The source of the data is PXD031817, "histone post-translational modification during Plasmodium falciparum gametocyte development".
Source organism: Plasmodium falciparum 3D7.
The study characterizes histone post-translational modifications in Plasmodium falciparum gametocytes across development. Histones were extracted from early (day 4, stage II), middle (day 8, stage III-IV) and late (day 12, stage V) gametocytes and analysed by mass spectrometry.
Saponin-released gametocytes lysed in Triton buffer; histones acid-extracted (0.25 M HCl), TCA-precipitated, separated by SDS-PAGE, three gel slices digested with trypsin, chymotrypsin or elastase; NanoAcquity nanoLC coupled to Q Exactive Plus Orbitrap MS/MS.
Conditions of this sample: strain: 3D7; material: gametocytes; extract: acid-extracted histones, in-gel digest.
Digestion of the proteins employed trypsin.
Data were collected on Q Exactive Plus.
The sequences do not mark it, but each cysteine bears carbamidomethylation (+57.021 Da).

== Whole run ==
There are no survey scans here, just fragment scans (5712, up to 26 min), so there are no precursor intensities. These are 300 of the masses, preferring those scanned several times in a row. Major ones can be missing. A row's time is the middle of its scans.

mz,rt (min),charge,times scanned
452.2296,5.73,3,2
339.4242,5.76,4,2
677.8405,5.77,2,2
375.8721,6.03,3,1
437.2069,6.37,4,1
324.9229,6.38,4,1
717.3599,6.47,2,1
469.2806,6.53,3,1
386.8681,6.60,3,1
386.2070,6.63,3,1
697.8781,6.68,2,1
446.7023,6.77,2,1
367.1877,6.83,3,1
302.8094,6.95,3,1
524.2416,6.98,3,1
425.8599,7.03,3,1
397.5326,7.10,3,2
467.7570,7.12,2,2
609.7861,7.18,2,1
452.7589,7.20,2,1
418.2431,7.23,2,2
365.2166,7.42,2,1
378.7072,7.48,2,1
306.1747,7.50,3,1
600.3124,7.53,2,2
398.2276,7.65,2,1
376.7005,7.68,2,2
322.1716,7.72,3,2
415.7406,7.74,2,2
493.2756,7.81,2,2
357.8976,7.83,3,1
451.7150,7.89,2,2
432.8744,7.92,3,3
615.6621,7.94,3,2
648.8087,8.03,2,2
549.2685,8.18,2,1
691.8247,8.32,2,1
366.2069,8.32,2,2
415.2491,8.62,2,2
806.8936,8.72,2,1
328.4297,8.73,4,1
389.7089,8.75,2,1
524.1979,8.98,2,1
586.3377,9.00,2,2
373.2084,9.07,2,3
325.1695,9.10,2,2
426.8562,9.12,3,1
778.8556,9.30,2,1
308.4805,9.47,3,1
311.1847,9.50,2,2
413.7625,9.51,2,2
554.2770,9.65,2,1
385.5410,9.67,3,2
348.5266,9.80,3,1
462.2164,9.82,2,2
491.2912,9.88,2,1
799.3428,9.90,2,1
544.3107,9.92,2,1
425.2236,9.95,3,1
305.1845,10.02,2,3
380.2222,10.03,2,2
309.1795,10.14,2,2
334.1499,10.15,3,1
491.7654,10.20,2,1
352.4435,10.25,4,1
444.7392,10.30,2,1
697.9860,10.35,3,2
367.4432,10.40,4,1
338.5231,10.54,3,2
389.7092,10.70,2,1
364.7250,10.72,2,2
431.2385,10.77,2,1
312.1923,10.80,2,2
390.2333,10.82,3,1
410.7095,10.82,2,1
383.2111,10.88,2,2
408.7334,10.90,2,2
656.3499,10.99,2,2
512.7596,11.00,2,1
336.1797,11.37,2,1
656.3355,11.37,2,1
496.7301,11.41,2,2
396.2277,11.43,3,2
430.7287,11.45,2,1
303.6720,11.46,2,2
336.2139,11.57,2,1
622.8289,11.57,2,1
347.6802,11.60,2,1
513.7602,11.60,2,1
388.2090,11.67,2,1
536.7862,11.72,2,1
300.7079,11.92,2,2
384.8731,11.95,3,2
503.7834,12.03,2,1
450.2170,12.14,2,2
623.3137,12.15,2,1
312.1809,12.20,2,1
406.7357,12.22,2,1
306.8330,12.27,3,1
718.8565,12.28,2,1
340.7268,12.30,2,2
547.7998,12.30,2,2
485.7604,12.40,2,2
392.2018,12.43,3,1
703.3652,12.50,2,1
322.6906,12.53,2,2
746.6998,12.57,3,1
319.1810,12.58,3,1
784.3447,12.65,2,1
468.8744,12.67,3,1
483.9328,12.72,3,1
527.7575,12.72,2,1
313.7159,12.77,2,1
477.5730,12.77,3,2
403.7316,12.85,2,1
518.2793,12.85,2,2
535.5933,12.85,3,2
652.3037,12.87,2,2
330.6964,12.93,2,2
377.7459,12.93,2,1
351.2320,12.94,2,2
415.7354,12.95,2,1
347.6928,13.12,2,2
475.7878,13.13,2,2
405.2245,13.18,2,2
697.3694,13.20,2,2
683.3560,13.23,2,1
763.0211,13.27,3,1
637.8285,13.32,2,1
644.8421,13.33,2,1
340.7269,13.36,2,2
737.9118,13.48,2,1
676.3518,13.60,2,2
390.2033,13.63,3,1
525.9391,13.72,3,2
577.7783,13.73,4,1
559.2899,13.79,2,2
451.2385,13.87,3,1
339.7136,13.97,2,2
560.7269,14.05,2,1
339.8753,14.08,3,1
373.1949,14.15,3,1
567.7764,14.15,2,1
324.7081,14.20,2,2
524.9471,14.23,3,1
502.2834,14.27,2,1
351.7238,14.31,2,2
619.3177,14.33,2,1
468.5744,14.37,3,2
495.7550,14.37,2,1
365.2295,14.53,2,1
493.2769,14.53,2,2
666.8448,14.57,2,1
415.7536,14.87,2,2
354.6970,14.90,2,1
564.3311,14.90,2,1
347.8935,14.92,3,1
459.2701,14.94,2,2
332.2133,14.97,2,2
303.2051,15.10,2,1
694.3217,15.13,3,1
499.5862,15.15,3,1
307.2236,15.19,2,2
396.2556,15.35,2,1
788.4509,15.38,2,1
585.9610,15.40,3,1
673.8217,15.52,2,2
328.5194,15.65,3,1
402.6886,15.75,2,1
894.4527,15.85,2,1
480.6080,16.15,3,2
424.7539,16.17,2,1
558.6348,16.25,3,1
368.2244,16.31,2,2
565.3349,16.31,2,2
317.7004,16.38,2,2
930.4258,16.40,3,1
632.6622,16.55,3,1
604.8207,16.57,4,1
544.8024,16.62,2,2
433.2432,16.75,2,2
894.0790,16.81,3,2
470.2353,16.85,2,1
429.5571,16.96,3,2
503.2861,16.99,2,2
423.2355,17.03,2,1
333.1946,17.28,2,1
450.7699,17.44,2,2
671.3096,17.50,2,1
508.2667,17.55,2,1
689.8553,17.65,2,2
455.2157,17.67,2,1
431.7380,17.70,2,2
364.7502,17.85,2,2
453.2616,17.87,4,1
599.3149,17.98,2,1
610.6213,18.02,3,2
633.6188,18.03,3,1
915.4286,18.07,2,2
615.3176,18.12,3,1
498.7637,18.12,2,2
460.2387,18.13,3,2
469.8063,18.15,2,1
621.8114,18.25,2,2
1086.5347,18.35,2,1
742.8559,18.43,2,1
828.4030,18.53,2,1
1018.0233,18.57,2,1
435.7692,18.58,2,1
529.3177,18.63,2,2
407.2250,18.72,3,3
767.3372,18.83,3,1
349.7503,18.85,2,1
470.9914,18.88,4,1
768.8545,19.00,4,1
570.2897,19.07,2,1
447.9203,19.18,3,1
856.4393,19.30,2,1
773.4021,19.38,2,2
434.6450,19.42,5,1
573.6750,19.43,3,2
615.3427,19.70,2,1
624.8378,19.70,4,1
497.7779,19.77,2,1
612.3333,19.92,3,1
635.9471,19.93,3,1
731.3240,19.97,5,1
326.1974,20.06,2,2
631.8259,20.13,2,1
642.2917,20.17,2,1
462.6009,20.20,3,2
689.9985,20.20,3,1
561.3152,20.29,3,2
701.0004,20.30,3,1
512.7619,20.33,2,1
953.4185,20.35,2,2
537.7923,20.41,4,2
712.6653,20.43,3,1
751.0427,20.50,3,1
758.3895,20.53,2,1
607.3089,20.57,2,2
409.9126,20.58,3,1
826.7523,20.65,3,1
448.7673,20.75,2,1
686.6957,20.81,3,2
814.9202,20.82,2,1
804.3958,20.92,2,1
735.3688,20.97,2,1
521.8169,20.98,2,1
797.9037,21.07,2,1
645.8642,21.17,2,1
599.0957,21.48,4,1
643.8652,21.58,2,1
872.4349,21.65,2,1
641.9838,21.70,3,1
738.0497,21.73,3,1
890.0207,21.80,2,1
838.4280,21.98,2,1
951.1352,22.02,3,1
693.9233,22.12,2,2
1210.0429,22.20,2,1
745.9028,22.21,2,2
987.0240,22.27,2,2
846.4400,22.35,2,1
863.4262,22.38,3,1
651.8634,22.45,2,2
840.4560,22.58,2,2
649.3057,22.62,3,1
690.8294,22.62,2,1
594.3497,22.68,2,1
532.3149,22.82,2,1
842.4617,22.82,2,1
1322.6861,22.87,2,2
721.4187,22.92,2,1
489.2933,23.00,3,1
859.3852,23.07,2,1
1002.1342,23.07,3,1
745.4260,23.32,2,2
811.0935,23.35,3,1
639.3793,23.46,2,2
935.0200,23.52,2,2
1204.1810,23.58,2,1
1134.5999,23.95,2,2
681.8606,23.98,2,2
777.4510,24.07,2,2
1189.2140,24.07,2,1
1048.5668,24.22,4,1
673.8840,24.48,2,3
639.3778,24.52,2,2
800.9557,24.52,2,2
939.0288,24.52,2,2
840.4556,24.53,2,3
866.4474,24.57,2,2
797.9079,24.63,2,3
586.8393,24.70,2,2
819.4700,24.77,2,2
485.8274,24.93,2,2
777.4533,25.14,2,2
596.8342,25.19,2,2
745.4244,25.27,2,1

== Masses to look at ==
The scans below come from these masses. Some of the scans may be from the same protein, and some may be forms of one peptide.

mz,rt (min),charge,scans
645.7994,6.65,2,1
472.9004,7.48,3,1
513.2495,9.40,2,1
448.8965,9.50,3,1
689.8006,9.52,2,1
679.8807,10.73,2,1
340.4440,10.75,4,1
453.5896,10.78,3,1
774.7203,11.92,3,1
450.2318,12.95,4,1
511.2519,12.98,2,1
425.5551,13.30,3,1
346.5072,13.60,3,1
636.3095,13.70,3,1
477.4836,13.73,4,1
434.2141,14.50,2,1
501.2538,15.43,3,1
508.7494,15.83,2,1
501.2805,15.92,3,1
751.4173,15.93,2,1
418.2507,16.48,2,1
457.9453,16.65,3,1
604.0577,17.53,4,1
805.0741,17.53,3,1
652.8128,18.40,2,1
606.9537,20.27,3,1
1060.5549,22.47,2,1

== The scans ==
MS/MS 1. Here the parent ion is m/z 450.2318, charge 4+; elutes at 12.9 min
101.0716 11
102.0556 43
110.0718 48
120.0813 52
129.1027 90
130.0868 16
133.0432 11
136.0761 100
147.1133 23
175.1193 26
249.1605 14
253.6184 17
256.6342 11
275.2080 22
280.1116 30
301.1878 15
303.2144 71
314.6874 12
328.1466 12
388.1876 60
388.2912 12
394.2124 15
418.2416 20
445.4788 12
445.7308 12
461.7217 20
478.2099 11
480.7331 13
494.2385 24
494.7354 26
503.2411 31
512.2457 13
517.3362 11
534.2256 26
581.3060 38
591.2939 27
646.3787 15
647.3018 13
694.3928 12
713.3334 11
Best candidate: HCVHIQFTEEEIKK
ID confidence: very high, 99%
Explained peaks:
101.0716 11 imm Q
102.0556 43 imm E
110.0718 48 imm H
120.0813 52 imm F
129.1027 90 y1-H2O
130.0868 16 y1-NH3
133.0432 11 imm C(cam)
136.0761 100 unknown
147.1133 23 y1
175.1193 26 unknown
249.1605 14 unknown
253.6184 17 unknown
256.6342 11 unknown
275.2080 22 y2
280.1116 30 unknown
301.1878 15 unknown
303.2144 71 unknown
314.6874 12 y5-H2O++
328.1466 12 unknown
388.1876 60 b6++
388.2912 12 y3
394.2124 15 unknown
418.2416 20 unknown
445.4788 12 unknown
445.7308 12 prec-H2O++++
461.7217 20 b7++
478.2099 11 unknown
480.7331 13 unknown
494.2385 24 unknown
494.7354 26 unknown
503.2411 31 b8-H2O++
512.2457 13 b8++
517.3362 11 y4
534.2256 26 b4
581.3060 38 unknown
591.2939 27 unknown
646.3787 15 y5
647.3018 13 unknown
694.3928 12 unknown
713.3334 11 unknown

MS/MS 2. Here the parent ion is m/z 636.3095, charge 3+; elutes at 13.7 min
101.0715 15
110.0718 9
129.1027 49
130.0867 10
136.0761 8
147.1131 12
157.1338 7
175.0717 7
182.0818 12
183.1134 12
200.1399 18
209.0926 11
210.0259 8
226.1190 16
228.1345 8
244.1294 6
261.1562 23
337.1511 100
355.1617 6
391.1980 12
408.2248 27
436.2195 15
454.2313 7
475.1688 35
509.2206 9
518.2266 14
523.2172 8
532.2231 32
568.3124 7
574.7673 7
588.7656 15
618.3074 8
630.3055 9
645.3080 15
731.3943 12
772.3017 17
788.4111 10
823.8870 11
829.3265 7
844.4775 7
Best candidate: ECNRPDGPHILIEDNK
ID confidence: high, 90%
Explained peaks:
101.0715 15 unknown
110.0718 9 imm H
129.1027 49 y1-H2O
130.0867 10 y1-NH3
136.0761 8 unknown
147.1131 12 y1
157.1338 7 unknown
175.0717 7 unknown
182.0818 12 unknown
183.1134 12 unknown
200.1399 18 unknown
209.0926 11 unknown
210.0259 8 unknown
226.1190 16 unknown
228.1345 8 unknown
244.1294 6 y2-NH3
261.1562 23 y2
337.1511 100 unknown
355.1617 6 unknown
391.1980 12 unknown
408.2248 27 unknown
436.2195 15 unknown
454.2313 7 unknown
475.1688 35 unknown
509.2206 9 unknown
518.2266 14 unknown
523.2172 8 b9-H2O++
532.2231 32 b9++
568.3124 7 y10++
574.7673 7 unknown
588.7656 15 b10++
618.3074 8 y5
630.3055 9 prec-H2O+++
645.3080 15 b11++
731.3943 12 y6
772.3017 17 b6
788.4111 10 unknown
823.8870 11 b14++
829.3265 7 b7
844.4775 7 y7

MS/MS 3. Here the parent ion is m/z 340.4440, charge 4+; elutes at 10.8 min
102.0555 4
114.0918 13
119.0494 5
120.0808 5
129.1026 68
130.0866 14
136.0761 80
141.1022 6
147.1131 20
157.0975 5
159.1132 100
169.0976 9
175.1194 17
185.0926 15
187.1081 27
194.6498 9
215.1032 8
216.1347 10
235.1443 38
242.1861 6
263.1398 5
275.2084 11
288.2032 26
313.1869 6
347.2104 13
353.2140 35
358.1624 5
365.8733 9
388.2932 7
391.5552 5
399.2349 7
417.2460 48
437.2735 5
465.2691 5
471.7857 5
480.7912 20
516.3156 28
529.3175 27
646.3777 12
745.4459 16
Best candidate: SVDPSKVEEIKK
ID confidence: very high, 99%
Explained peaks:
102.0555 4 imm E
114.0918 13 unknown
119.0494 5 unknown
120.0808 5 unknown
129.1026 68 y1-H2O
130.0866 14 y1-NH3
136.0761 80 unknown
141.1022 6 unknown
147.1131 20 y1
157.0975 5 internal-PS-CO
159.1132 100 a2
169.0976 9 b2-H2O
175.1194 17 unknown
185.0926 15 internal-PS
187.1081 27 b2
194.6498 9 y3++
215.1032 8 internal-VD
216.1347 10 internal-SK
235.1443 38 unknown
242.1861 6 internal-IK
263.1398 5 unknown
275.2084 11 y2
288.2032 26 unknown
313.1869 6 internal-PSK
347.2104 13 unknown
353.2140 35 y9+++
358.1624 5 internal-VEE
365.8733 9 unknown
388.2932 7 y3
391.5552 5 y10+++
399.2349 7 unknown
417.2460 48 unknown
437.2735 5 y7++
465.2691 5 unknown
471.7857 5 y8-H2O++
480.7912 20 y8++
516.3156 28 unknown
529.3175 27 y9++
646.3777 12 y5
745.4459 16 y6

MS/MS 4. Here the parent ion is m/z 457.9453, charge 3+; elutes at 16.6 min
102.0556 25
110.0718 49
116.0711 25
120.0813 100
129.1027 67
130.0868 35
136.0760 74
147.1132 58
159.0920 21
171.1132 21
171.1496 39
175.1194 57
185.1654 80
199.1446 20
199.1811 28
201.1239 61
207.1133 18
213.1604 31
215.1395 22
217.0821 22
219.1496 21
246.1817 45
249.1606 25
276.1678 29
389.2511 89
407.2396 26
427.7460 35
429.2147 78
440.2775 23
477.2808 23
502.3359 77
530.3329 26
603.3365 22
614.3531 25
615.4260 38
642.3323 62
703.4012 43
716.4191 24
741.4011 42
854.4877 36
Best candidate: KKEELELLITR
ID confidence: very high, 99%
Explained peaks:
102.0556 25 imm E
110.0718 49 unknown
116.0711 25 unknown
120.0813 100 unknown
129.1027 67 b2++
130.0868 35 unknown
136.0760 74 unknown
147.1132 58 unknown
159.0920 21 unknown
171.1132 21 unknown
171.1496 39 unknown
175.1194 57 y1
185.1654 80 unknown
199.1446 20 unknown
199.1811 28 unknown
201.1239 61 unknown
207.1133 18 unknown
213.1604 31 unknown
215.1395 22 unknown
217.0821 22 unknown
219.1496 21 unknown
246.1817 45 unknown
249.1606 25 unknown
276.1678 29 y2
389.2511 89 y3
407.2396 26 unknown
427.7460 35 unknown
429.2147 78 unknown
440.2775 23 unknown
477.2808 23 unknown
502.3359 77 y4
530.3329 26 unknown
603.3365 22 unknown
614.3531 25 unknown
615.4260 38 y5
642.3323 62 unknown
703.4012 43 unknown
716.4191 24 unknown
741.4011 42 unknown
854.4877 36 unknown

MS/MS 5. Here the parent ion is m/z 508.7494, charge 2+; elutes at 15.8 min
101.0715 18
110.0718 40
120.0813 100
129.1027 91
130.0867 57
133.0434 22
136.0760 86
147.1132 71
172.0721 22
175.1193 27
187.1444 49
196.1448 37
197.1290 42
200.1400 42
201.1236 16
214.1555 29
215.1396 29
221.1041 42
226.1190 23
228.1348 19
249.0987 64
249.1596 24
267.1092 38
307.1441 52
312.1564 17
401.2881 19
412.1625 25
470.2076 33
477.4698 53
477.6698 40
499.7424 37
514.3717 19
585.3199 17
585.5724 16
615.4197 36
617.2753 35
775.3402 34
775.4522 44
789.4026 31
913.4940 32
Best candidate: QLSAFYCK
ID confidence: very high, 99%
Explained peaks:
101.0715 18 a1
110.0718 40 unknown
120.0813 100 imm F
129.1027 91 y1-H2O
130.0867 57 y1-NH3
133.0434 22 imm C(cam)
136.0760 86 imm Y
147.1132 71 y1
172.0721 22 unknown
175.1193 27 unknown
187.1444 49 unknown
196.1448 37 unknown
197.1290 42 unknown
200.1400 42 unknown
201.1236 16 unknown
214.1555 29 a2
215.1396 29 unknown
221.1041 42 unknown
226.1190 23 unknown
228.1348 19 unknown
249.0987 64 unknown
249.1596 24 unknown
267.1092 38 unknown
307.1441 52 y2
312.1564 17 b3-NH3
401.2881 19 unknown
412.1625 25 unknown
470.2076 33 y3
477.4698 53 unknown
477.6698 40 unknown
499.7424 37 prec-H2O++
514.3717 19 unknown
585.3199 17 unknown
585.5724 16 unknown
615.4197 36 unknown
617.2753 35 y4
775.3402 34 y6
775.4522 44 unknown
789.4026 31 unknown
913.4940 32 unknown

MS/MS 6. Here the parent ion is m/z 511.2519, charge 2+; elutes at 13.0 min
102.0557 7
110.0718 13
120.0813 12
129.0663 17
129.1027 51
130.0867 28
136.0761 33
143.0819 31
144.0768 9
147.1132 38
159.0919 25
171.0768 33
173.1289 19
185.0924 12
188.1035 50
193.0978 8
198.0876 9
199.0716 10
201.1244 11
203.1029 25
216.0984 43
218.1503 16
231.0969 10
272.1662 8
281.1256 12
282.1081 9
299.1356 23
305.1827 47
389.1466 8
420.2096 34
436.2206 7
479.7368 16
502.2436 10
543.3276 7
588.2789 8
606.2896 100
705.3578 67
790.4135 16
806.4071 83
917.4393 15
Best candidate: NTTVWDSAK
ID confidence: very high, 99%
Explained peaks:
102.0557 7 unknown
110.0718 13 unknown
120.0813 12 unknown
129.0663 17 unknown
129.1027 51 y1-H2O
130.0867 28 y1-NH3
136.0761 33 unknown
143.0819 31 unknown
144.0768 9 unknown
147.1132 38 y1
159.0919 25 imm W
171.0768 33 unknown
173.1289 19 unknown
185.0924 12 internal-TT-H2O
188.1035 50 a2
193.0978 8 unknown
198.0876 9 b2-H2O
199.0716 10 b2-NH3
201.1244 11 y2-NH3
203.1029 25 internal-TT
216.0984 43 b2
218.1503 16 y2
231.0969 10 unknown
272.1662 8 unknown
281.1256 12 unknown
282.1081 9 unknown
299.1356 23 b3-H2O
305.1827 47 y3
389.1466 8 internal-WDS
420.2096 34 y4
436.2206 7 unknown
479.7368 16 unknown
502.2436 10 prec-H2O++
543.3276 7 unknown
588.2789 8 y5-H2O
606.2896 100 y5
705.3578 67 y6
790.4135 16 unknown
806.4071 83 y7
917.4393 15 unknown

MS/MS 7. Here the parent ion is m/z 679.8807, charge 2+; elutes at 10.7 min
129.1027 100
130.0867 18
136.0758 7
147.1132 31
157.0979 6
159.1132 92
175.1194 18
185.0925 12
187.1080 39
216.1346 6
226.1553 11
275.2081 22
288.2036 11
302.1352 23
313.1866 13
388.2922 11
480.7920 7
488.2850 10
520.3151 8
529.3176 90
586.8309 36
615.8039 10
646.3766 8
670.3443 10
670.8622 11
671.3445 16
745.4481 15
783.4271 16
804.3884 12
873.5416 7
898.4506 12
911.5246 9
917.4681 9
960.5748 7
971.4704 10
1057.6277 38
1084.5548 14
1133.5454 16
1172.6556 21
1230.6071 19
The same neutral mass as scan 3, in a different charge state and at about the same time. Recurring here: that scan's b2, y1, y2, y3, y5, y6, y8++ and y9++.
Best candidate: SVDPSKVEEIKK
ID confidence: very high, 99%
Explained peaks:
129.1027 100 y1-H2O
130.0867 18 y1-NH3
136.0758 7 unknown
147.1132 31 y1
157.0979 6 internal-PS-CO
159.1132 92 a2
175.1194 18 unknown
185.0925 12 internal-PS
187.1080 39 b2
216.1346 6 internal-SK
226.1553 11 unknown
275.2081 22 y2
288.2036 11 unknown
302.1352 23 b3
313.1866 13 internal-PSK
388.2922 11 y3
480.7920 7 y8++
488.2850 10 unknown
520.3151 8 y9-H2O++
529.3176 90 y9++
586.8309 36 y10++
615.8039 10 unknown
646.3766 8 y5
670.3443 10 internal-PSKVEE
670.8622 11 unknown
671.3445 16 unknown
745.4481 15 y6
783.4271 16 unknown
804.3884 12 unknown
873.5416 7 y7
898.4506 12 unknown
911.5246 9 unknown
917.4681 9 unknown
960.5748 7 y8
971.4704 10 b9
1057.6277 38 y9
1084.5548 14 b10
1133.5454 16 unknown
1172.6556 21 y10
1230.6071 19 unknown

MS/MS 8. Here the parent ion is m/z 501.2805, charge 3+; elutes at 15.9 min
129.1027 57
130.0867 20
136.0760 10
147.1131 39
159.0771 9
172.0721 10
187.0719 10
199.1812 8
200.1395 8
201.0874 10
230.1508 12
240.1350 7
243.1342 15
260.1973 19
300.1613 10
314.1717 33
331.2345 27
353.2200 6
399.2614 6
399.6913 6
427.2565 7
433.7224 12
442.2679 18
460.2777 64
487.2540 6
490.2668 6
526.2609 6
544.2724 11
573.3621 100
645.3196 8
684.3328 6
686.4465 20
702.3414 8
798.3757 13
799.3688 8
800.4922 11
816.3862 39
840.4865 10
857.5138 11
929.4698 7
Best candidate: TKGEAGTGNIIEAIK
ID confidence: very high, 99%
Explained peaks:
129.1027 57 y1-H2O
130.0867 20 y1-NH3
136.0760 10 unknown
147.1131 39 y1
159.0771 9 internal-GT
172.0721 10 internal-GN
187.0719 10 internal-GE
199.1812 8 unknown
200.1395 8 unknown
201.0874 10 internal-EA
230.1508 12 b2
240.1350 7 unknown
243.1342 15 internal-IE
260.1973 19 y2
300.1613 10 unknown
314.1717 33 internal-IEA
331.2345 27 y3
353.2200 6 unknown
399.2614 6 unknown
399.6913 6 b9-H2O++
427.2565 7 internal-IIEA
433.7224 12 unknown
442.2679 18 y4-H2O
460.2777 64 y4
487.2540 6 b5
490.2668 6 unknown
526.2609 6 b6-H2O
544.2724 11 b6
573.3621 100 y5
645.3196 8 b7
684.3328 6 b8-H2O
686.4465 20 y6
702.3414 8 b8
798.3757 13 b9-H2O
799.3688 8 unknown
800.4922 11 y7
816.3862 39 b9
840.4865 10 y8-NH3
857.5138 11 y8
929.4698 7 b10

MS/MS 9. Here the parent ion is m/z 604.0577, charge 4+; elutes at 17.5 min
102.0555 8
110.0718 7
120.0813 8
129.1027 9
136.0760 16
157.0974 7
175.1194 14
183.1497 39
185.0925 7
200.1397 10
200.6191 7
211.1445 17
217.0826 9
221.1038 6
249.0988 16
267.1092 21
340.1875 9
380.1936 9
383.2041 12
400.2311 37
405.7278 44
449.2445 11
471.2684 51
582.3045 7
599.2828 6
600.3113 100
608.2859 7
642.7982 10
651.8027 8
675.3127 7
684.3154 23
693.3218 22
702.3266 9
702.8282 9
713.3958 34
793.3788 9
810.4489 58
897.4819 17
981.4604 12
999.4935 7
Best candidate: EHLDKYNVSESTISPIEAPQR
ID confidence: very high, 99%
Explained peaks:
102.0555 8 a1
110.0718 7 imm H
120.0813 8 unknown
129.1027 9 unknown
136.0760 16 imm Y
157.0974 7 internal-SP-CO
175.1194 14 y1
183.1497 39 internal-PI-CO
185.0925 7 internal-SP
200.1397 10 unknown
200.6191 7 y3++
211.1445 17 internal-PI
217.0826 9 internal-SE
221.1038 6 unknown
249.0988 16 b2-H2O
267.1092 21 b2
340.1875 9 internal-PIE
380.1936 9 b3
383.2041 12 y3-NH3
400.2311 37 y3
405.7278 44 y7++
449.2445 11 y8++
471.2684 51 y4
582.3045 7 y5-H2O
599.2828 6 b10-H2O++
600.3113 100 y5
608.2859 7 b10++
642.7982 10 b11-H2O++
651.8027 8 b11++
675.3127 7 unknown
684.3154 23 unknown
693.3218 22 b12-H2O++
702.3266 9 b12++
702.8282 9 b12++ 13C
713.3958 34 y6
793.3788 9 b14-H2O++
810.4489 58 y7
897.4819 17 y8
981.4604 12 unknown
999.4935 7 b8

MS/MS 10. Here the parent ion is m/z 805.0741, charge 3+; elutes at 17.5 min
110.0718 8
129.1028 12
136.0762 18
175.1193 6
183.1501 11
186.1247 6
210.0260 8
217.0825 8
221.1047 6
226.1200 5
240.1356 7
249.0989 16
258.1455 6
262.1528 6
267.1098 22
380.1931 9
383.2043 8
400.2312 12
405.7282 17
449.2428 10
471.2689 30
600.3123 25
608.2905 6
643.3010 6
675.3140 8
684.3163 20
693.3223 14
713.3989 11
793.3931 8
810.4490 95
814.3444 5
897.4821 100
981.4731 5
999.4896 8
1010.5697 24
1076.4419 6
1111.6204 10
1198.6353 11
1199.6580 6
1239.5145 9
The same neutral mass as scan 9, at another charge and at about the same time. Shared peaks include scan 9's y3, y4, y5, y6, y7, y7++, y8 and y8++.
Best candidate: EHLDKYNVSESTISPIEAPQR
ID confidence: very high, 99%
Explained peaks:
110.0718 8 imm H
129.1028 12 unknown
136.0762 18 imm Y
175.1193 6 y1
183.1501 11 unknown
186.1247 6 unknown
210.0260 8 unknown
217.0825 8 internal-SE
221.1047 6 unknown
226.1200 5 internal-PQ
240.1356 7 unknown
249.0989 16 b2-H2O
258.1455 6 unknown
262.1528 6 unknown
267.1098 22 b2
380.1931 9 b3
383.2043 8 y3-NH3
400.2312 12 y3
405.7282 17 y7++
449.2428 10 y8++
471.2689 30 y4
600.3123 25 y5
608.2905 6 b10++
643.3010 6 unknown
675.3140 8 unknown
684.3163 20 unknown
693.3223 14 b12-H2O++
713.3989 11 y6
793.3931 8 unknown
810.4490 95 y7
814.3444 5 unknown
897.4821 100 y8
981.4731 5 b8-H2O
999.4896 8 b8
1010.5697 24 y9
1076.4419 6 unknown
1111.6204 10 y10
1198.6353 11 y11
1199.6580 6 unknown
1239.5145 9 unknown

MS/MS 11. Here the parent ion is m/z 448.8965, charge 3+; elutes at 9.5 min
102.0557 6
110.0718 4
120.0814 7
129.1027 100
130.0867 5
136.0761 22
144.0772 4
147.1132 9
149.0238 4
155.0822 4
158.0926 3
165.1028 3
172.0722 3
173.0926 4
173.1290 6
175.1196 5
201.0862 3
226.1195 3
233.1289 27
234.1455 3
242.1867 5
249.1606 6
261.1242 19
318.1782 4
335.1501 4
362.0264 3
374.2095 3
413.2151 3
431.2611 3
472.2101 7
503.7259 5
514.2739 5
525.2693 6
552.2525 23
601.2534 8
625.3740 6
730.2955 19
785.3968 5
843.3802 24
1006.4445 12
Best candidate: LKPYIEEHCR
ID confidence: very high, 99%
Explained peaks:
102.0557 6 imm E
110.0718 4 imm H
120.0814 7 unknown
129.1027 100 unknown
130.0867 5 unknown
136.0761 22 imm Y
144.0772 4 unknown
147.1132 9 unknown
149.0238 4 unknown
155.0822 4 unknown
158.0926 3 y1-NH3
165.1028 3 unknown
172.0722 3 unknown
173.0926 4 unknown
173.1290 6 unknown
175.1196 5 y1
201.0862 3 unknown
226.1195 3 unknown
233.1289 27 unknown
234.1455 3 unknown
242.1867 5 b2
249.1606 6 unknown
261.1242 19 unknown
318.1782 4 unknown
335.1501 4 y2
362.0264 3 unknown
374.2095 3 internal-PYI
413.2151 3 unknown
431.2611 3 unknown
472.2101 7 y3
503.7259 5 y7++
514.2739 5 unknown
525.2693 6 unknown
552.2525 23 y8++
601.2534 8 y4
625.3740 6 unknown
730.2955 19 y5
785.3968 5 unknown
843.3802 24 y6
1006.4445 12 y7

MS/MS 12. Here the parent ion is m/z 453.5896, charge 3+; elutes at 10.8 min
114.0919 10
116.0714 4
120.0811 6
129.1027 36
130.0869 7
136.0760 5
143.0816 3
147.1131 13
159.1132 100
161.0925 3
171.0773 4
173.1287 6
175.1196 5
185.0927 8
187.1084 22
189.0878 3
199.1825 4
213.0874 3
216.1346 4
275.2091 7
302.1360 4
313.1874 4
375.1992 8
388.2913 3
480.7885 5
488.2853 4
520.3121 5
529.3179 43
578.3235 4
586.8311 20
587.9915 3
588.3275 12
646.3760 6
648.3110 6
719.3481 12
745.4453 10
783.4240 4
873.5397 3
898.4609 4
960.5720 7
Same neutral mass as scan 3, in a different charge state and at about the same time. The peaks in common include that scan's b2, y1, y2, y3, y5, y6, y8++ and y9++.
Best candidate: SVDPSKVEEIKK
ID confidence: very high, 99%
Explained peaks:
114.0919 10 unknown
116.0714 4 unknown
120.0811 6 unknown
129.1027 36 y1-H2O
130.0869 7 y1-NH3
136.0760 5 unknown
143.0816 3 unknown
147.1131 13 y1
159.1132 100 a2
161.0925 3 unknown
171.0773 4 unknown
173.1287 6 unknown
175.1196 5 unknown
185.0927 8 internal-PS
187.1084 22 b2
189.0878 3 unknown
199.1825 4 unknown
213.0874 3 internal-DP
216.1346 4 internal-SK
275.2091 7 y2
302.1360 4 b3
313.1874 4 internal-PSK
375.1992 8 unknown
388.2913 3 y3
480.7885 5 y8++
488.2853 4 unknown
520.3121 5 y9-H2O++
529.3179 43 y9++
578.3235 4 y10-NH3++
586.8311 20 y10++
587.9915 3 unknown
588.3275 12 unknown
646.3760 6 y5
648.3110 6 unknown
719.3481 12 unknown
745.4453 10 y6
783.4240 4 unknown
873.5397 3 y7
898.4609 4 unknown
960.5720 7 y8

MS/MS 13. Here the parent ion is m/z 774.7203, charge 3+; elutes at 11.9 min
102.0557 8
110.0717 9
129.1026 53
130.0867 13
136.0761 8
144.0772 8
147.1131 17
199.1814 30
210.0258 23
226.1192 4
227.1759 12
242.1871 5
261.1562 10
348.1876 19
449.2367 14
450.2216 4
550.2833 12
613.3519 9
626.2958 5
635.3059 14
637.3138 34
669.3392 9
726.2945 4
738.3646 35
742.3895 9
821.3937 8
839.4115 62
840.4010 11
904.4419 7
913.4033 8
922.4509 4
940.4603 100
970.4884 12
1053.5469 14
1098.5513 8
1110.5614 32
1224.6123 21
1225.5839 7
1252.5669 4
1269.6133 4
Best candidate: ILKEEENNQNGLTTTSTTSNK
ID confidence: very high, 99%
Explained peaks:
102.0557 8 imm E
110.0717 9 unknown
129.1026 53 y1-H2O
130.0867 13 y1-NH3
136.0761 8 unknown
144.0772 8 unknown
147.1131 17 y1
199.1814 30 a2
210.0258 23 unknown
226.1192 4 unknown
227.1759 12 b2
242.1871 5 internal-LK
261.1562 10 y2
348.1876 19 y3
449.2367 14 y4
450.2216 4 unknown
550.2833 12 y5
613.3519 9 b5
626.2958 5 b11-H2O++
635.3059 14 b11++
637.3138 34 y6
669.3392 9 unknown
726.2945 4 unknown
738.3646 35 y7
742.3895 9 b6
821.3937 8 y8-H2O
839.4115 62 y8
840.4010 11 unknown
904.4419 7 unknown
913.4033 8 unknown
922.4509 4 y9-H2O
940.4603 100 y9
970.4884 12 b8
1053.5469 14 y10
1098.5513 8 b9
1110.5614 32 y11
1224.6123 21 y12
1225.5839 7 unknown
1252.5669 4 b11-NH3
1269.6133 4 b11

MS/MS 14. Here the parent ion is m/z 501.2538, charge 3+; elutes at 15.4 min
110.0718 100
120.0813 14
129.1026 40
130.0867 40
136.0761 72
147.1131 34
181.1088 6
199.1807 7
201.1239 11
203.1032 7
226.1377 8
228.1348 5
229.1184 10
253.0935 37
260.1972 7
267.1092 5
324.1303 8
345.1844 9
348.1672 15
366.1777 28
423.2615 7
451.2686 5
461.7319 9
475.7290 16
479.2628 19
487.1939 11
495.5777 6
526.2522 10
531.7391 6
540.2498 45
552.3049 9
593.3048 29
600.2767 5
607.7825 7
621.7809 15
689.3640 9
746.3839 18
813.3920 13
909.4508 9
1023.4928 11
Best candidate: HDLINYGHEYIK
ID confidence: very high, 99%
Explained peaks:
110.0718 100 imm H
120.0813 14 unknown
129.1026 40 y1-H2O
130.0867 40 y1-NH3
136.0761 72 imm Y
147.1131 34 y1
181.1088 6 unknown
199.1807 7 unknown
201.1239 11 internal-DL-CO
203.1032 7 unknown
226.1377 8 unknown
228.1348 5 internal-IN
229.1184 10 internal-DL
253.0935 37 b2
260.1972 7 y2
267.1092 5 internal-HE
324.1303 8 internal-GHE
345.1844 9 y5++
348.1672 15 b3-H2O
366.1777 28 b3
423.2615 7 y3
451.2686 5 a4
461.7319 9 unknown
475.7290 16 b8++
479.2628 19 b4
487.1939 11 internal-YGHE
495.5777 6 prec-NH3+++
526.2522 10 unknown
531.7391 6 b9-NH3++
540.2498 45 b9++
552.3049 9 y4
593.3048 29 b5
600.2767 5 unknown
607.7825 7 unknown
621.7809 15 b10++
689.3640 9 y5
746.3839 18 y6
813.3920 13 b7
909.4508 9 y7
1023.4928 11 y8

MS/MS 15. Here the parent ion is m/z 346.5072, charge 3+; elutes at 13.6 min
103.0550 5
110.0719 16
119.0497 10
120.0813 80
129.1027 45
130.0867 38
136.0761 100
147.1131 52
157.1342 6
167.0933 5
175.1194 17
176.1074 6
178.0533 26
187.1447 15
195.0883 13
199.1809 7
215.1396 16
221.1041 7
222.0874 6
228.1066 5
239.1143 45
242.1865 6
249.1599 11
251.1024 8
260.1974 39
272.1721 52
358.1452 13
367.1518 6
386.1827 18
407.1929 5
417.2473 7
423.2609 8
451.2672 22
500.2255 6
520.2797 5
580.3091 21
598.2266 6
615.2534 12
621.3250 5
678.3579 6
Best candidate: THFNDYLK
ID confidence: very high, 99%
Explained peaks:
103.0550 5 unknown
110.0719 16 imm H
119.0497 10 unknown
120.0813 80 imm F
129.1027 45 y1-H2O
130.0867 38 y1-NH3
136.0761 100 imm Y
147.1131 52 y1
157.1342 6 unknown
167.0933 5 unknown
175.1194 17 unknown
176.1074 6 unknown
178.0533 26 unknown
187.1447 15 unknown
195.0883 13 unknown
199.1809 7 unknown
215.1396 16 unknown
221.1041 7 b2-H2O
222.0874 6 unknown
228.1066 5 unknown
239.1143 45 b2
242.1865 6 y2-H2O
249.1599 11 unknown
251.1024 8 unknown
260.1974 39 y2
272.1721 52 unknown
358.1452 13 unknown
367.1518 6 unknown
386.1827 18 b3
407.1929 5 unknown
417.2473 7 unknown
423.2609 8 y3
451.2672 22 unknown
500.2255 6 b4
520.2797 5 y4-H2O
580.3091 21 unknown
598.2266 6 b5-NH3
615.2534 12 b5
621.3250 5 unknown
678.3579 6 unknown

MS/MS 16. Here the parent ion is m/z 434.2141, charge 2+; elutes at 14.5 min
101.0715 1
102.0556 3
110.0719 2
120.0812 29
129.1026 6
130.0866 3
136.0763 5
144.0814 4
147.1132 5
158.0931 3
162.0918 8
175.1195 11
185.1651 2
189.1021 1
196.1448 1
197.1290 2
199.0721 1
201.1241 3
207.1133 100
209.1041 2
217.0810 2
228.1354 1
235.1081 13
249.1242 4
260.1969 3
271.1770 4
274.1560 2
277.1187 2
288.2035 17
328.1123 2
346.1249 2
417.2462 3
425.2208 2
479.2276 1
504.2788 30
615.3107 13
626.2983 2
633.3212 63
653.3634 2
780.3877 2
Best candidate: SFESELR
ID confidence: very high, 99%
Explained peaks:
101.0715 1 unknown
102.0556 3 imm E
110.0719 2 unknown
120.0812 29 imm F
129.1026 6 unknown
130.0866 3 unknown
136.0763 5 unknown
144.0814 4 unknown
147.1132 5 unknown
158.0931 3 y1-NH3
162.0918 8 unknown
175.1195 11 y1
185.1651 2 unknown
189.1021 1 unknown
196.1448 1 unknown
197.1290 2 unknown
199.0721 1 internal-ES-H2O
201.1241 3 unknown
207.1133 100 a2
209.1041 2 unknown
217.0810 2 internal-ES
228.1354 1 unknown
235.1081 13 b2
249.1242 4 internal-FE-CO
260.1969 3 unknown
271.1770 4 y2-NH3
274.1560 2 unknown
277.1187 2 internal-FE
288.2035 17 y2
328.1123 2 internal-ESE-H2O
346.1249 2 internal-ESE
417.2462 3 y3
425.2208 2 unknown
479.2276 1 unknown
504.2788 30 y4
615.3107 13 y5-H2O
626.2983 2 unknown
633.3212 63 y5
653.3634 2 unknown
780.3877 2 y6

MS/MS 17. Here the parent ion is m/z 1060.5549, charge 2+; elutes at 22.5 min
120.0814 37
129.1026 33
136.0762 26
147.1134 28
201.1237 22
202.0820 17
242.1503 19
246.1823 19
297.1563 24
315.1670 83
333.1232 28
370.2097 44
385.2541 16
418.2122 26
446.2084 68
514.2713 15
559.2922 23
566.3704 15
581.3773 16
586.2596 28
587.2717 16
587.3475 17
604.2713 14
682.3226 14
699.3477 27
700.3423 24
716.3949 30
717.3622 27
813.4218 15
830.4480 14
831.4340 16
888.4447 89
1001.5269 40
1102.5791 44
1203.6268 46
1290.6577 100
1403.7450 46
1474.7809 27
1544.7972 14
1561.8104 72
Best candidate: LSNMISALSTTIGDENNIVK
ID confidence: very high, 99%
Explained peaks:
120.0814 37 unknown
129.1026 33 y1-H2O
136.0762 26 unknown
147.1134 28 y1
201.1237 22 b2
202.0820 17 internal-SN
242.1503 19 unknown
246.1823 19 y2
297.1563 24 b3-H2O
315.1670 83 b3
333.1232 28 internal-SNM
370.2097 44 unknown
385.2541 16 unknown
418.2122 26 a4
446.2084 68 b4
514.2713 15 unknown
559.2922 23 b5
566.3704 15 unknown
581.3773 16 unknown
586.2596 28 unknown
587.2717 16 unknown
587.3475 17 y5
604.2713 14 unknown
682.3226 14 unknown
699.3477 27 b7-H2O
700.3423 24 b7-NH3
716.3949 30 y6
717.3622 27 b7
813.4218 15 b8-NH3
830.4480 14 b8
831.4340 16 unknown
888.4447 89 y8
1001.5269 40 y9
1102.5791 44 y10
1203.6268 46 y11
1290.6577 100 y12
1403.7450 46 y13
1474.7809 27 y14
1544.7972 14 y15-NH3
1561.8104 72 y15

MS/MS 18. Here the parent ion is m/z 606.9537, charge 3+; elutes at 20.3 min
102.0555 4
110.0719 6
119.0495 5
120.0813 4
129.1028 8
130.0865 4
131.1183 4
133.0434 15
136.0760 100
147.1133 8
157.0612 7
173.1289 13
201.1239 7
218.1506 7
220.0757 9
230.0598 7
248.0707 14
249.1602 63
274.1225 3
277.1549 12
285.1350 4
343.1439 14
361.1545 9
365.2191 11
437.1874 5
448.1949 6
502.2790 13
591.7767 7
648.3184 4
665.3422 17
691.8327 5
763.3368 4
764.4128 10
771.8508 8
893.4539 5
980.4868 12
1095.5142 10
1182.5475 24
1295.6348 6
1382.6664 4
Best candidate: YLCSLSDSEVYHFAK
ID confidence: very high, 99%
Explained peaks:
102.0555 4 imm E
110.0719 6 imm H
119.0495 5 unknown
120.0813 4 imm F
129.1028 8 y1-H2O
130.0865 4 y1-NH3
131.1183 4 unknown
133.0434 15 imm C(cam)
136.0760 100 imm Y
147.1133 8 y1
157.0612 7 unknown
173.1289 13 unknown
201.1239 7 y2-NH3
218.1506 7 y2
220.0757 9 internal-CS-CO
230.0598 7 internal-CS-H2O
248.0707 14 internal-CS
249.1602 63 a2
274.1225 3 internal-LC
277.1549 12 b2
285.1350 4 internal-HF
343.1439 14 internal-LCS-H2O
361.1545 9 internal-LCS
365.2191 11 y3
437.1874 5 b3
448.1949 6 unknown
502.2790 13 y4
591.7767 7 y10++
648.3184 4 y11++
665.3422 17 y5
691.8327 5 y12++
763.3368 4 y13-NH3++
764.4128 10 y6
771.8508 8 y13++
893.4539 5 y7
980.4868 12 y8
1095.5142 10 y9
1182.5475 24 y10
1295.6348 6 y11
1382.6664 4 y12

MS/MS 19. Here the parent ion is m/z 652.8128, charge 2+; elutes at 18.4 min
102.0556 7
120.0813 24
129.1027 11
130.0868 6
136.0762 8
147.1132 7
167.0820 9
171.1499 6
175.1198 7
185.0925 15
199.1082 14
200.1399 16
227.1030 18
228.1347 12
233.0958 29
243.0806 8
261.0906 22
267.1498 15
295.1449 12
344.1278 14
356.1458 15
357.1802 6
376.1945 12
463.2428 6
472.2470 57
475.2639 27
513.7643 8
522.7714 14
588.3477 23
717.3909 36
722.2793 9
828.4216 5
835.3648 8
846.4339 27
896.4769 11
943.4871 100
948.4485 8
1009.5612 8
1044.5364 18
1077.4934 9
Best candidate: NLELLNEGCDK
ID confidence: high, 90%
Explained peaks:
102.0556 7 imm E
120.0813 24 unknown
129.1027 11 y1-H2O
130.0868 6 y1-NH3
136.0762 8 unknown
147.1132 7 y1
167.0820 9 unknown
171.1499 6 unknown
175.1198 7 unknown
185.0925 15 unknown
199.1082 14 unknown
200.1399 16 a2
227.1030 18 unknown
228.1347 12 b2
233.0958 29 unknown
243.0806 8 unknown
261.0906 22 unknown
267.1498 15 unknown
295.1449 12 unknown
344.1278 14 unknown
356.1458 15 unknown
357.1802 6 b3
376.1945 12 unknown
463.2428 6 unknown
472.2470 57 unknown
475.2639 27 unknown
513.7643 8 unknown
522.7714 14 unknown
588.3477 23 unknown
717.3909 36 unknown
722.2793 9 y6
828.4216 5 unknown
835.3648 8 y7
846.4339 27 unknown
896.4769 11 unknown
943.4871 100 unknown
948.4485 8 y8
1009.5612 8 unknown
1044.5364 18 unknown
1077.4934 9 y9
Probably co-isolated: EMTPEEIVNSR (2+, m/z 652.81): 175.12 y1 | 261.09 b2 | 376.19 y3 | 475.26 y4 | 588.35 y5 | 717.39 y6 | 846.43 y7 | 943.49 y8 | 1044.54 y9

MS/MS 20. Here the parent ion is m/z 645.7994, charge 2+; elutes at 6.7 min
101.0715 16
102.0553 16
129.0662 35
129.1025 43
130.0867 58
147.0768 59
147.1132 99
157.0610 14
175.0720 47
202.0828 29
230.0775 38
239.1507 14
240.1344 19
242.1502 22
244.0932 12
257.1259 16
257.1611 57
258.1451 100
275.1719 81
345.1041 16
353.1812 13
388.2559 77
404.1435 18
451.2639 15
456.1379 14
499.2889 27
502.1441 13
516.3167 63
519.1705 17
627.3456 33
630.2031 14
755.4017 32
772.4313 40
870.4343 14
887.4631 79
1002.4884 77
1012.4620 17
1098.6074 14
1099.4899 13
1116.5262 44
Best candidate: SSNDDQQQIQK
ID confidence: very high, 99%
Explained peaks:
101.0715 16 imm Q
102.0553 16 unknown
129.0662 35 unknown
129.1025 43 y1-H2O
130.0867 58 y1-NH3
147.0768 59 a2
147.1132 99 y1
157.0610 14 b2-H2O
175.0720 47 b2
202.0828 29 internal-SN
230.0775 38 internal-ND
239.1507 14 unknown
240.1344 19 unknown
242.1502 22 internal-QI
244.0932 12 internal-DQ
257.1259 16 internal-QQ
257.1611 57 y2-H2O
258.1451 100 y2-NH3
275.1719 81 y2
345.1041 16 internal-NDD
353.1812 13 unknown
388.2559 77 y3
404.1435 18 b4
451.2639 15 unknown
456.1379 14 unknown
499.2889 27 y4-NH3
502.1441 13 b5-NH3
516.3167 63 y4
519.1705 17 b5
627.3456 33 y5-NH3
630.2031 14 b6-NH3
755.4017 32 y6-NH3
772.4313 40 y6
870.4343 14 y7-NH3
887.4631 79 y7
1002.4884 77 y8
1012.4620 17 unknown
1098.6074 14 unknown
1099.4899 13 unknown
1116.5262 44 y9

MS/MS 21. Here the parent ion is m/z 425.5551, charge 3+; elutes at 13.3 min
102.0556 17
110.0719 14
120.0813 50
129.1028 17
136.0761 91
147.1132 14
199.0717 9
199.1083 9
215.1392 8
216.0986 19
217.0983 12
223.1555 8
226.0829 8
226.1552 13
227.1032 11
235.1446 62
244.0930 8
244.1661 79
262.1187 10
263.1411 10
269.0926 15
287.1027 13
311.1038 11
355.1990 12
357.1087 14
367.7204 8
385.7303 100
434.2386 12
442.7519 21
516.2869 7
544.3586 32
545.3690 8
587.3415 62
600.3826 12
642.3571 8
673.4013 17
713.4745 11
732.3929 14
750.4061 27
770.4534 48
Best candidate: NEFNPEQLRK
ID confidence: very high, 99%
Explained peaks:
102.0556 17 imm E
110.0719 14 unknown
120.0813 50 imm F
129.1028 17 y1-H2O
136.0761 91 unknown
147.1132 14 y1
199.0717 9 unknown
199.1083 9 unknown
215.1392 8 unknown
216.0986 19 a2
217.0983 12 unknown
223.1555 8 unknown
226.0829 8 b2-H2O
226.1552 13 unknown
227.1032 11 unknown
235.1446 62 unknown
244.0930 8 b2
244.1661 79 unknown
262.1187 10 unknown
263.1411 10 unknown
269.0926 15 unknown
287.1027 13 unknown
311.1038 11 unknown
355.1990 12 unknown
357.1087 14 unknown
367.7204 8 unknown
385.7303 100 y6++
434.2386 12 y7-NH3++
442.7519 21 y7++
516.2869 7 y8++
544.3586 32 y4
545.3690 8 unknown
587.3415 62 unknown
600.3826 12 unknown
642.3571 8 unknown
673.4013 17 y5
713.4745 11 unknown
732.3929 14 unknown
750.4061 27 unknown
770.4534 48 y6

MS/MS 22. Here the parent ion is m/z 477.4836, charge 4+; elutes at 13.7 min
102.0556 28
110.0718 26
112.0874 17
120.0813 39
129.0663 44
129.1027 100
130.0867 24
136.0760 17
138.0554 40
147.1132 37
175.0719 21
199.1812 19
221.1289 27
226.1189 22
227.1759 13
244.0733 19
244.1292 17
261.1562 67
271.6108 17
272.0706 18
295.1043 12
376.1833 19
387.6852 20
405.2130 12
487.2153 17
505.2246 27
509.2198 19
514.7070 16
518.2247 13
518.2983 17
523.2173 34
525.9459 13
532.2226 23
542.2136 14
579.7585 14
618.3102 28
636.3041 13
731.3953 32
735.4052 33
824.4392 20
The same neutral mass as scan 2, at another charge and at about the same time. Shared peaks include scan 2's b9++, y1, y2, y5 and y6.
Best candidate: ECNRPDGPHILIEDNK
ID confidence: high, 90%
Explained peaks:
102.0556 28 a1
110.0718 26 imm H
112.0874 17 imm R-NH3
120.0813 39 unknown
129.0663 44 unknown
129.1027 100 y1-H2O
130.0867 24 y1-NH3
136.0760 17 unknown
138.0554 40 unknown
147.1132 37 y1
175.0719 21 unknown
199.1812 19 internal-IL-CO
221.1289 27 unknown
226.1189 22 unknown
227.1759 13 internal-IL
244.0733 19 unknown
244.1292 17 y2-NH3
261.1562 67 y2
271.6108 17 b4-H2O++
272.0706 18 b2-H2O
295.1043 12 unknown
376.1833 19 y3
387.6852 20 unknown
405.2130 12 y14++++
487.2153 17 y4-H2O
505.2246 27 y4
509.2198 19 unknown
514.7070 16 unknown
518.2247 13 unknown
518.2983 17 unknown
523.2173 34 b9-H2O++
525.9459 13 unknown
532.2226 23 b9++
542.2136 14 b4-H2O
579.7585 14 b10-H2O++
618.3102 28 y5
636.3041 13 b11-H2O++
731.3953 32 y6
735.4052 33 unknown
824.4392 20 unknown

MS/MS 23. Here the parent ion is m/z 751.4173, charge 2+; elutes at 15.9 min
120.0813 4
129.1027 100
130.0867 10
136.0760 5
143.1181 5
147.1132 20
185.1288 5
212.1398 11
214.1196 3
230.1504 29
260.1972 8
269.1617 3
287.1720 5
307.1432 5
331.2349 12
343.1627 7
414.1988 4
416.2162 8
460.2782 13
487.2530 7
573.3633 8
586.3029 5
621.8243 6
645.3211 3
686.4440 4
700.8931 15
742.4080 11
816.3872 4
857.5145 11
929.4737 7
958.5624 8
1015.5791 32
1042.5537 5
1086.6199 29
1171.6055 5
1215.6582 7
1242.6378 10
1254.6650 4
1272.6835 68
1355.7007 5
Same neutral mass as scan 8, in a different charge state and at about the same time. The peaks in common include that scan's b10, y1, y2, y3, y4, y5, y6 and y8.
Best candidate: TKGEAGTGNIIEAIK
ID confidence: very high, 99%
Explained peaks:
120.0813 4 unknown
129.1027 100 y1-H2O
130.0867 10 y1-NH3
136.0760 5 unknown
143.1181 5 unknown
147.1132 20 y1
185.1288 5 internal-AI
212.1398 11 b2-H2O
214.1196 3 unknown
230.1504 29 b2
260.1972 8 y2
269.1617 3 b3-H2O
287.1720 5 b3
307.1432 5 unknown
331.2349 12 y3
343.1627 7 b8-NH3++
414.1988 4 unknown
416.2162 8 b4
460.2782 13 y4
487.2530 7 b5
573.3633 8 y5
586.3029 5 b12++
621.8243 6 b13++
645.3211 3 b7
686.4440 4 y6
700.8931 15 y14++
742.4080 11 prec-H2O++
816.3872 4 b9
857.5145 11 y8
929.4737 7 b10
958.5624 8 y9
1015.5791 32 y10
1042.5537 5 b11
1086.6199 29 y11
1171.6055 5 b12
1215.6582 7 y12
1242.6378 10 b13
1254.6650 4 y13-H2O
1272.6835 68 y13
1355.7007 5 unknown

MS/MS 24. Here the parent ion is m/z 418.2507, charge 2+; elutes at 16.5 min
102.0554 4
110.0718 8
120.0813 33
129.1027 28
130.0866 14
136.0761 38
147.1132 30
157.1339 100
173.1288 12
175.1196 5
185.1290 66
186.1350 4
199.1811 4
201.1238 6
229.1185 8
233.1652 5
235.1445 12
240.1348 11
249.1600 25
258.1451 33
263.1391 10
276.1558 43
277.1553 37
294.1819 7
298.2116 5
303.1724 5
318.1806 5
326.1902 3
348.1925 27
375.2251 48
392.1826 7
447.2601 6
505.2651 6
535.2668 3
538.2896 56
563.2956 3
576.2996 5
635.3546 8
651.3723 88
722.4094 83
Best candidate: LALYVEK
ID confidence: very high, 99%
Explained peaks:
102.0554 4 imm E
110.0718 8 unknown
120.0813 33 unknown
129.1027 28 y1-H2O
130.0866 14 y1-NH3
136.0761 38 imm Y
147.1132 30 y1
157.1339 100 a2
173.1288 12 unknown
175.1196 5 unknown
185.1290 66 b2
186.1350 4 unknown
199.1811 4 unknown
201.1238 6 internal-VE-CO
229.1185 8 internal-VE
233.1652 5 unknown
235.1445 12 internal-YV-CO
240.1348 11 unknown
249.1600 25 internal-LY-CO
258.1451 33 y2-H2O
263.1391 10 internal-YV
276.1558 43 y2
277.1553 37 internal-LY
294.1819 7 unknown
298.2116 5 b3
303.1724 5 unknown
318.1806 5 unknown
326.1902 3 y5++
348.1925 27 internal-ALY
375.2251 48 y3
392.1826 7 internal-YVE
447.2601 6 internal-ALYV
505.2651 6 internal-LYVE
535.2668 3 unknown
538.2896 56 y4
563.2956 3 unknown
576.2996 5 unknown
635.3546 8 unknown
651.3723 88 y5
722.4094 83 y6

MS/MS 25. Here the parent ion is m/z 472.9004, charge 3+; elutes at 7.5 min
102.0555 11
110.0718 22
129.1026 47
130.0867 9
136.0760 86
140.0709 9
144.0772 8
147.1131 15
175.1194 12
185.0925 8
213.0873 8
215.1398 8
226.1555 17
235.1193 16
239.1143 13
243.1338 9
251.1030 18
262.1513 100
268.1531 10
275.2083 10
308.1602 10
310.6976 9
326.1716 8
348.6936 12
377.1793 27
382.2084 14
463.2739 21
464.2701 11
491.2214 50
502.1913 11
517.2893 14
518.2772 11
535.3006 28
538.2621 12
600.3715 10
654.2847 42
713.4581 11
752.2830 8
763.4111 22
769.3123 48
Best candidate: KPHTAIDYNDSR
ID confidence: very high, 99%
Explained peaks:
102.0555 11 unknown
110.0718 22 imm H
129.1026 47 unknown
130.0867 9 unknown
136.0760 86 imm Y
140.0709 9 unknown
144.0772 8 unknown
147.1131 15 unknown
175.1194 12 y1
185.0925 8 unknown
213.0873 8 unknown
215.1398 8 unknown
226.1555 17 b2
235.1193 16 internal-PH
239.1143 13 internal-HT
243.1338 9 unknown
251.1030 18 unknown
262.1513 100 y2
268.1531 10 b5++
275.2083 10 unknown
308.1602 10 unknown
310.6976 9 unknown
326.1716 8 unknown
348.6936 12 unknown
377.1793 27 y3
382.2084 14 b7++
463.2739 21 unknown
464.2701 11 unknown
491.2214 50 y4
502.1913 11 unknown
517.2893 14 b5-H2O
518.2772 11 b5-NH3
535.3006 28 b5
538.2621 12 unknown
600.3715 10 unknown
654.2847 42 y5
713.4581 11 unknown
752.2830 8 y6-NH3
763.4111 22 b7
769.3123 48 y6

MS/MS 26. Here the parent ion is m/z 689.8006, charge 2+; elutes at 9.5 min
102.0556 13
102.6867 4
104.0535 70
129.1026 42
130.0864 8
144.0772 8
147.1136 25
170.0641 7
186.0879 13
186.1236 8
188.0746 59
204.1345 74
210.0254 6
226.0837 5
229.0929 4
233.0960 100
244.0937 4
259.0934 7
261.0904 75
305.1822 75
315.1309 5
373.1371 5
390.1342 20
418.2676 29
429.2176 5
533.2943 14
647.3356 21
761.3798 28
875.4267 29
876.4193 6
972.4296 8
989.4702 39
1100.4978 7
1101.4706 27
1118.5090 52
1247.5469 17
Best candidate: MEENNNNDLTGK
ID confidence: very high, 99%
Explained peaks:
102.0556 13 imm E
102.6867 4 unknown
104.0535 70 imm M
129.1026 42 y1-H2O
130.0864 8 y1-NH3
144.0772 8 unknown
147.1136 25 y1
170.0641 7 unknown
186.0879 13 unknown
186.1236 8 y2-H2O
188.0746 59 unknown
204.1345 74 y2
210.0254 6 unknown
226.0837 5 internal-EN-H2O
229.0929 4 internal-NN
233.0960 100 a2
244.0937 4 internal-EN
259.0934 7 internal-EE
261.0904 75 b2
305.1822 75 y3
315.1309 5 unknown
373.1371 5 internal-EEN
390.1342 20 b3
418.2676 29 y4
429.2176 5 unknown
533.2943 14 y5
647.3356 21 y6
761.3798 28 y7
875.4267 29 y8
876.4193 6 unknown
972.4296 8 y9-NH3
989.4702 39 y9
1100.4978 7 y10-H2O
1101.4706 27 unknown
1118.5090 52 y10
1247.5469 17 y11

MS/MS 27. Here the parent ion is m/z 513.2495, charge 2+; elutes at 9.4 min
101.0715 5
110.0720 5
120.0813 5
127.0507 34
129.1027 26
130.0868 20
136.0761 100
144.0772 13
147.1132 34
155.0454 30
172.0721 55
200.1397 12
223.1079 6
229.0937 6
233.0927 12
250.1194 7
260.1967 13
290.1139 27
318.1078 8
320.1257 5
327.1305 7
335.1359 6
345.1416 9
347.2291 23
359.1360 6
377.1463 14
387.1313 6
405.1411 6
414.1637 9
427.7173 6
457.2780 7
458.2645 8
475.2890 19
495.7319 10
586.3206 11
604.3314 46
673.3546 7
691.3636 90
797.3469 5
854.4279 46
Best candidate: GNYSEQSIK
ID confidence: very high, 99%
Explained peaks:
101.0715 5 imm Q
110.0720 5 unknown
120.0813 5 unknown
127.0507 34 unknown
129.1027 26 y1-H2O
130.0868 20 y1-NH3
136.0761 100 imm Y
144.0772 13 a2
147.1132 34 y1
155.0454 30 b2-NH3
172.0721 55 b2
200.1397 12 unknown
223.1079 6 unknown
229.0937 6 unknown
233.0927 12 unknown
250.1194 7 unknown
260.1967 13 y2
290.1139 27 unknown
318.1078 8 b3-NH3
320.1257 5 unknown
327.1305 7 internal-SEQ-H2O
335.1359 6 b3
345.1416 9 internal-SEQ
347.2291 23 y3
359.1360 6 unknown
377.1463 14 unknown
387.1313 6 unknown
405.1411 6 b4-NH3
414.1637 9 unknown
427.7173 6 y7++
457.2780 7 y4-H2O
458.2645 8 y4-NH3
475.2890 19 y4
495.7319 10 unknown
586.3206 11 y5-H2O
604.3314 46 y5
673.3546 7 y6-H2O
691.3636 90 y6
797.3469 5 unknown
854.4279 46 y7

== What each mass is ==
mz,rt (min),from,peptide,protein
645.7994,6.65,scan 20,SSNDDQQQIQK,Eukaryotic translation initiation factor 3 subunit E (Q8I3I5)
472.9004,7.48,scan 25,KPHTAIDYNDSR,protein disulfide-isomerase (Q8II23)
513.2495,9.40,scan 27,GNYSEQSIK,protein disulfide-isomerase (Q8II23)
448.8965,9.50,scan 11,LKPYIEEHCR,Eukaryotic translation initiation factor 3 subunit E (Q8I3I5)
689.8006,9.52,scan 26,MEENNNNDLTGK,Eukaryotic translation initiation factor 3 subunit E (Q8I3I5)
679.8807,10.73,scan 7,SVDPSKVEEIKK,pdx1
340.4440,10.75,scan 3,SVDPSKVEEIKK,pdx1
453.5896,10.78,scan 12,SVDPSKVEEIKK,pdx1
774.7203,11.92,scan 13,ILKEEENNQNGLTTTSTTSNK,"26S proteasome regulatory subunit RPN1, putative (O96153)"
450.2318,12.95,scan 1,HCVHIQFTEEEIKK,"26S proteasome regulatory subunit RPN1, putative (O96153)"
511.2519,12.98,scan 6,NTTVWDSAK,"26S proteasome regulatory subunit RPN1, putative (O96153)"
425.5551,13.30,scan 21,NEFNPEQLRK,"60S ribosomal protein L5, putative (Q8ILL3)"
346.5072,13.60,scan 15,THFNDYLK,"60S ribosomal protein L5, putative (Q8ILL3)"
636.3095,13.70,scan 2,ECNRPDGPHILIEDNK,"ATP synthase-associated protein, putative (C6S3H7)"
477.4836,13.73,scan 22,ECNRPDGPHILIEDNK,"ATP synthase-associated protein, putative (C6S3H7)"
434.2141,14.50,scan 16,SFESELR,"ATP synthase-associated protein, putative (C6S3H7)"
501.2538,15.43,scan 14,HDLINYGHEYIK,"26S proteasome regulatory subunit RPN1, putative (O96153)"
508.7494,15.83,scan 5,QLSAFYCK,"26S proteasome regulatory subunit RPN1, putative (O96153)"
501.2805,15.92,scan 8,TKGEAGTGNIIEAIK,pdx1
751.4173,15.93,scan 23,TKGEAGTGNIIEAIK,pdx1
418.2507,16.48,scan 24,LALYVEK,"60S ribosomal protein L5, putative (Q8ILL3)"
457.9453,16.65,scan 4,KKEELELLITR,"26S proteasome regulatory subunit RPN1, putative (O96153)"
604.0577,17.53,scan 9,EHLDKYNVSESTISPIEAPQR,"ATP synthase-associated protein, putative (C6S3H7)"
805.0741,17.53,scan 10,EHLDKYNVSESTISPIEAPQR,"ATP synthase-associated protein, putative (C6S3H7)"
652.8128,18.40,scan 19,NLELLNEGCDK,Eukaryotic translation initiation factor 3 subunit E (Q8I3I5)
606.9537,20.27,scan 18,YLCSLSDSEVYHFAK,pdx1
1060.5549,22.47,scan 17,LSNMISALSTTIGDENNIVK,"26S proteasome regulatory subunit RPN1, putative (O96153)"

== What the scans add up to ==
- Scans 1, 4, 5, 6, 13, 14 and 17: 7 peptides of 26S proteasome regulatory subunit RPN1, putative (PF3D7_0205900, O96153). These scans cover residues 42-52, 112-131, 139-150, 162-182, 307-320, 370-378 and 801-808 of its 966 residues.
- Scans 2, 9, 10, 16 and 22: 3 peptides of ATP synthase-associated protein, putative (PF3D7_1417900, C6S3H7). These scans cover residues 28-34, 73-88 and 94-114 of its 144 residues.
- Scans 3, 7, 8, 12, 18 and 23: 3 peptides of Pyridoxal 5'-phosphate synthase subunit Pdx1 (pdx1, C6KT50). These scans cover residues 63-74, 150-164 and 175-189 of its 301 residues.
- Scans 11, 19, 20 and 26: 4 peptides of Eukaryotic translation initiation factor 3 subunit E (PF3D7_0528200, Q8I3I5). These scans cover residues 1-12, 43-53, 374-383 and 471-481 of its 517 residues.
- Scans 15, 21 and 24: 3 peptides of 60S ribosomal protein L5, putative (PF3D7_1424100, Q8ILL3). These scans cover residues 187-196, 220-227 and 286-292 of its 294 residues.
- Scans 25 and 27: 2 peptides of protein disulfide-isomerase (PF3D7_1134100, Q8II23). These scans cover residues 252-263 and 376-384 of its 423 residues.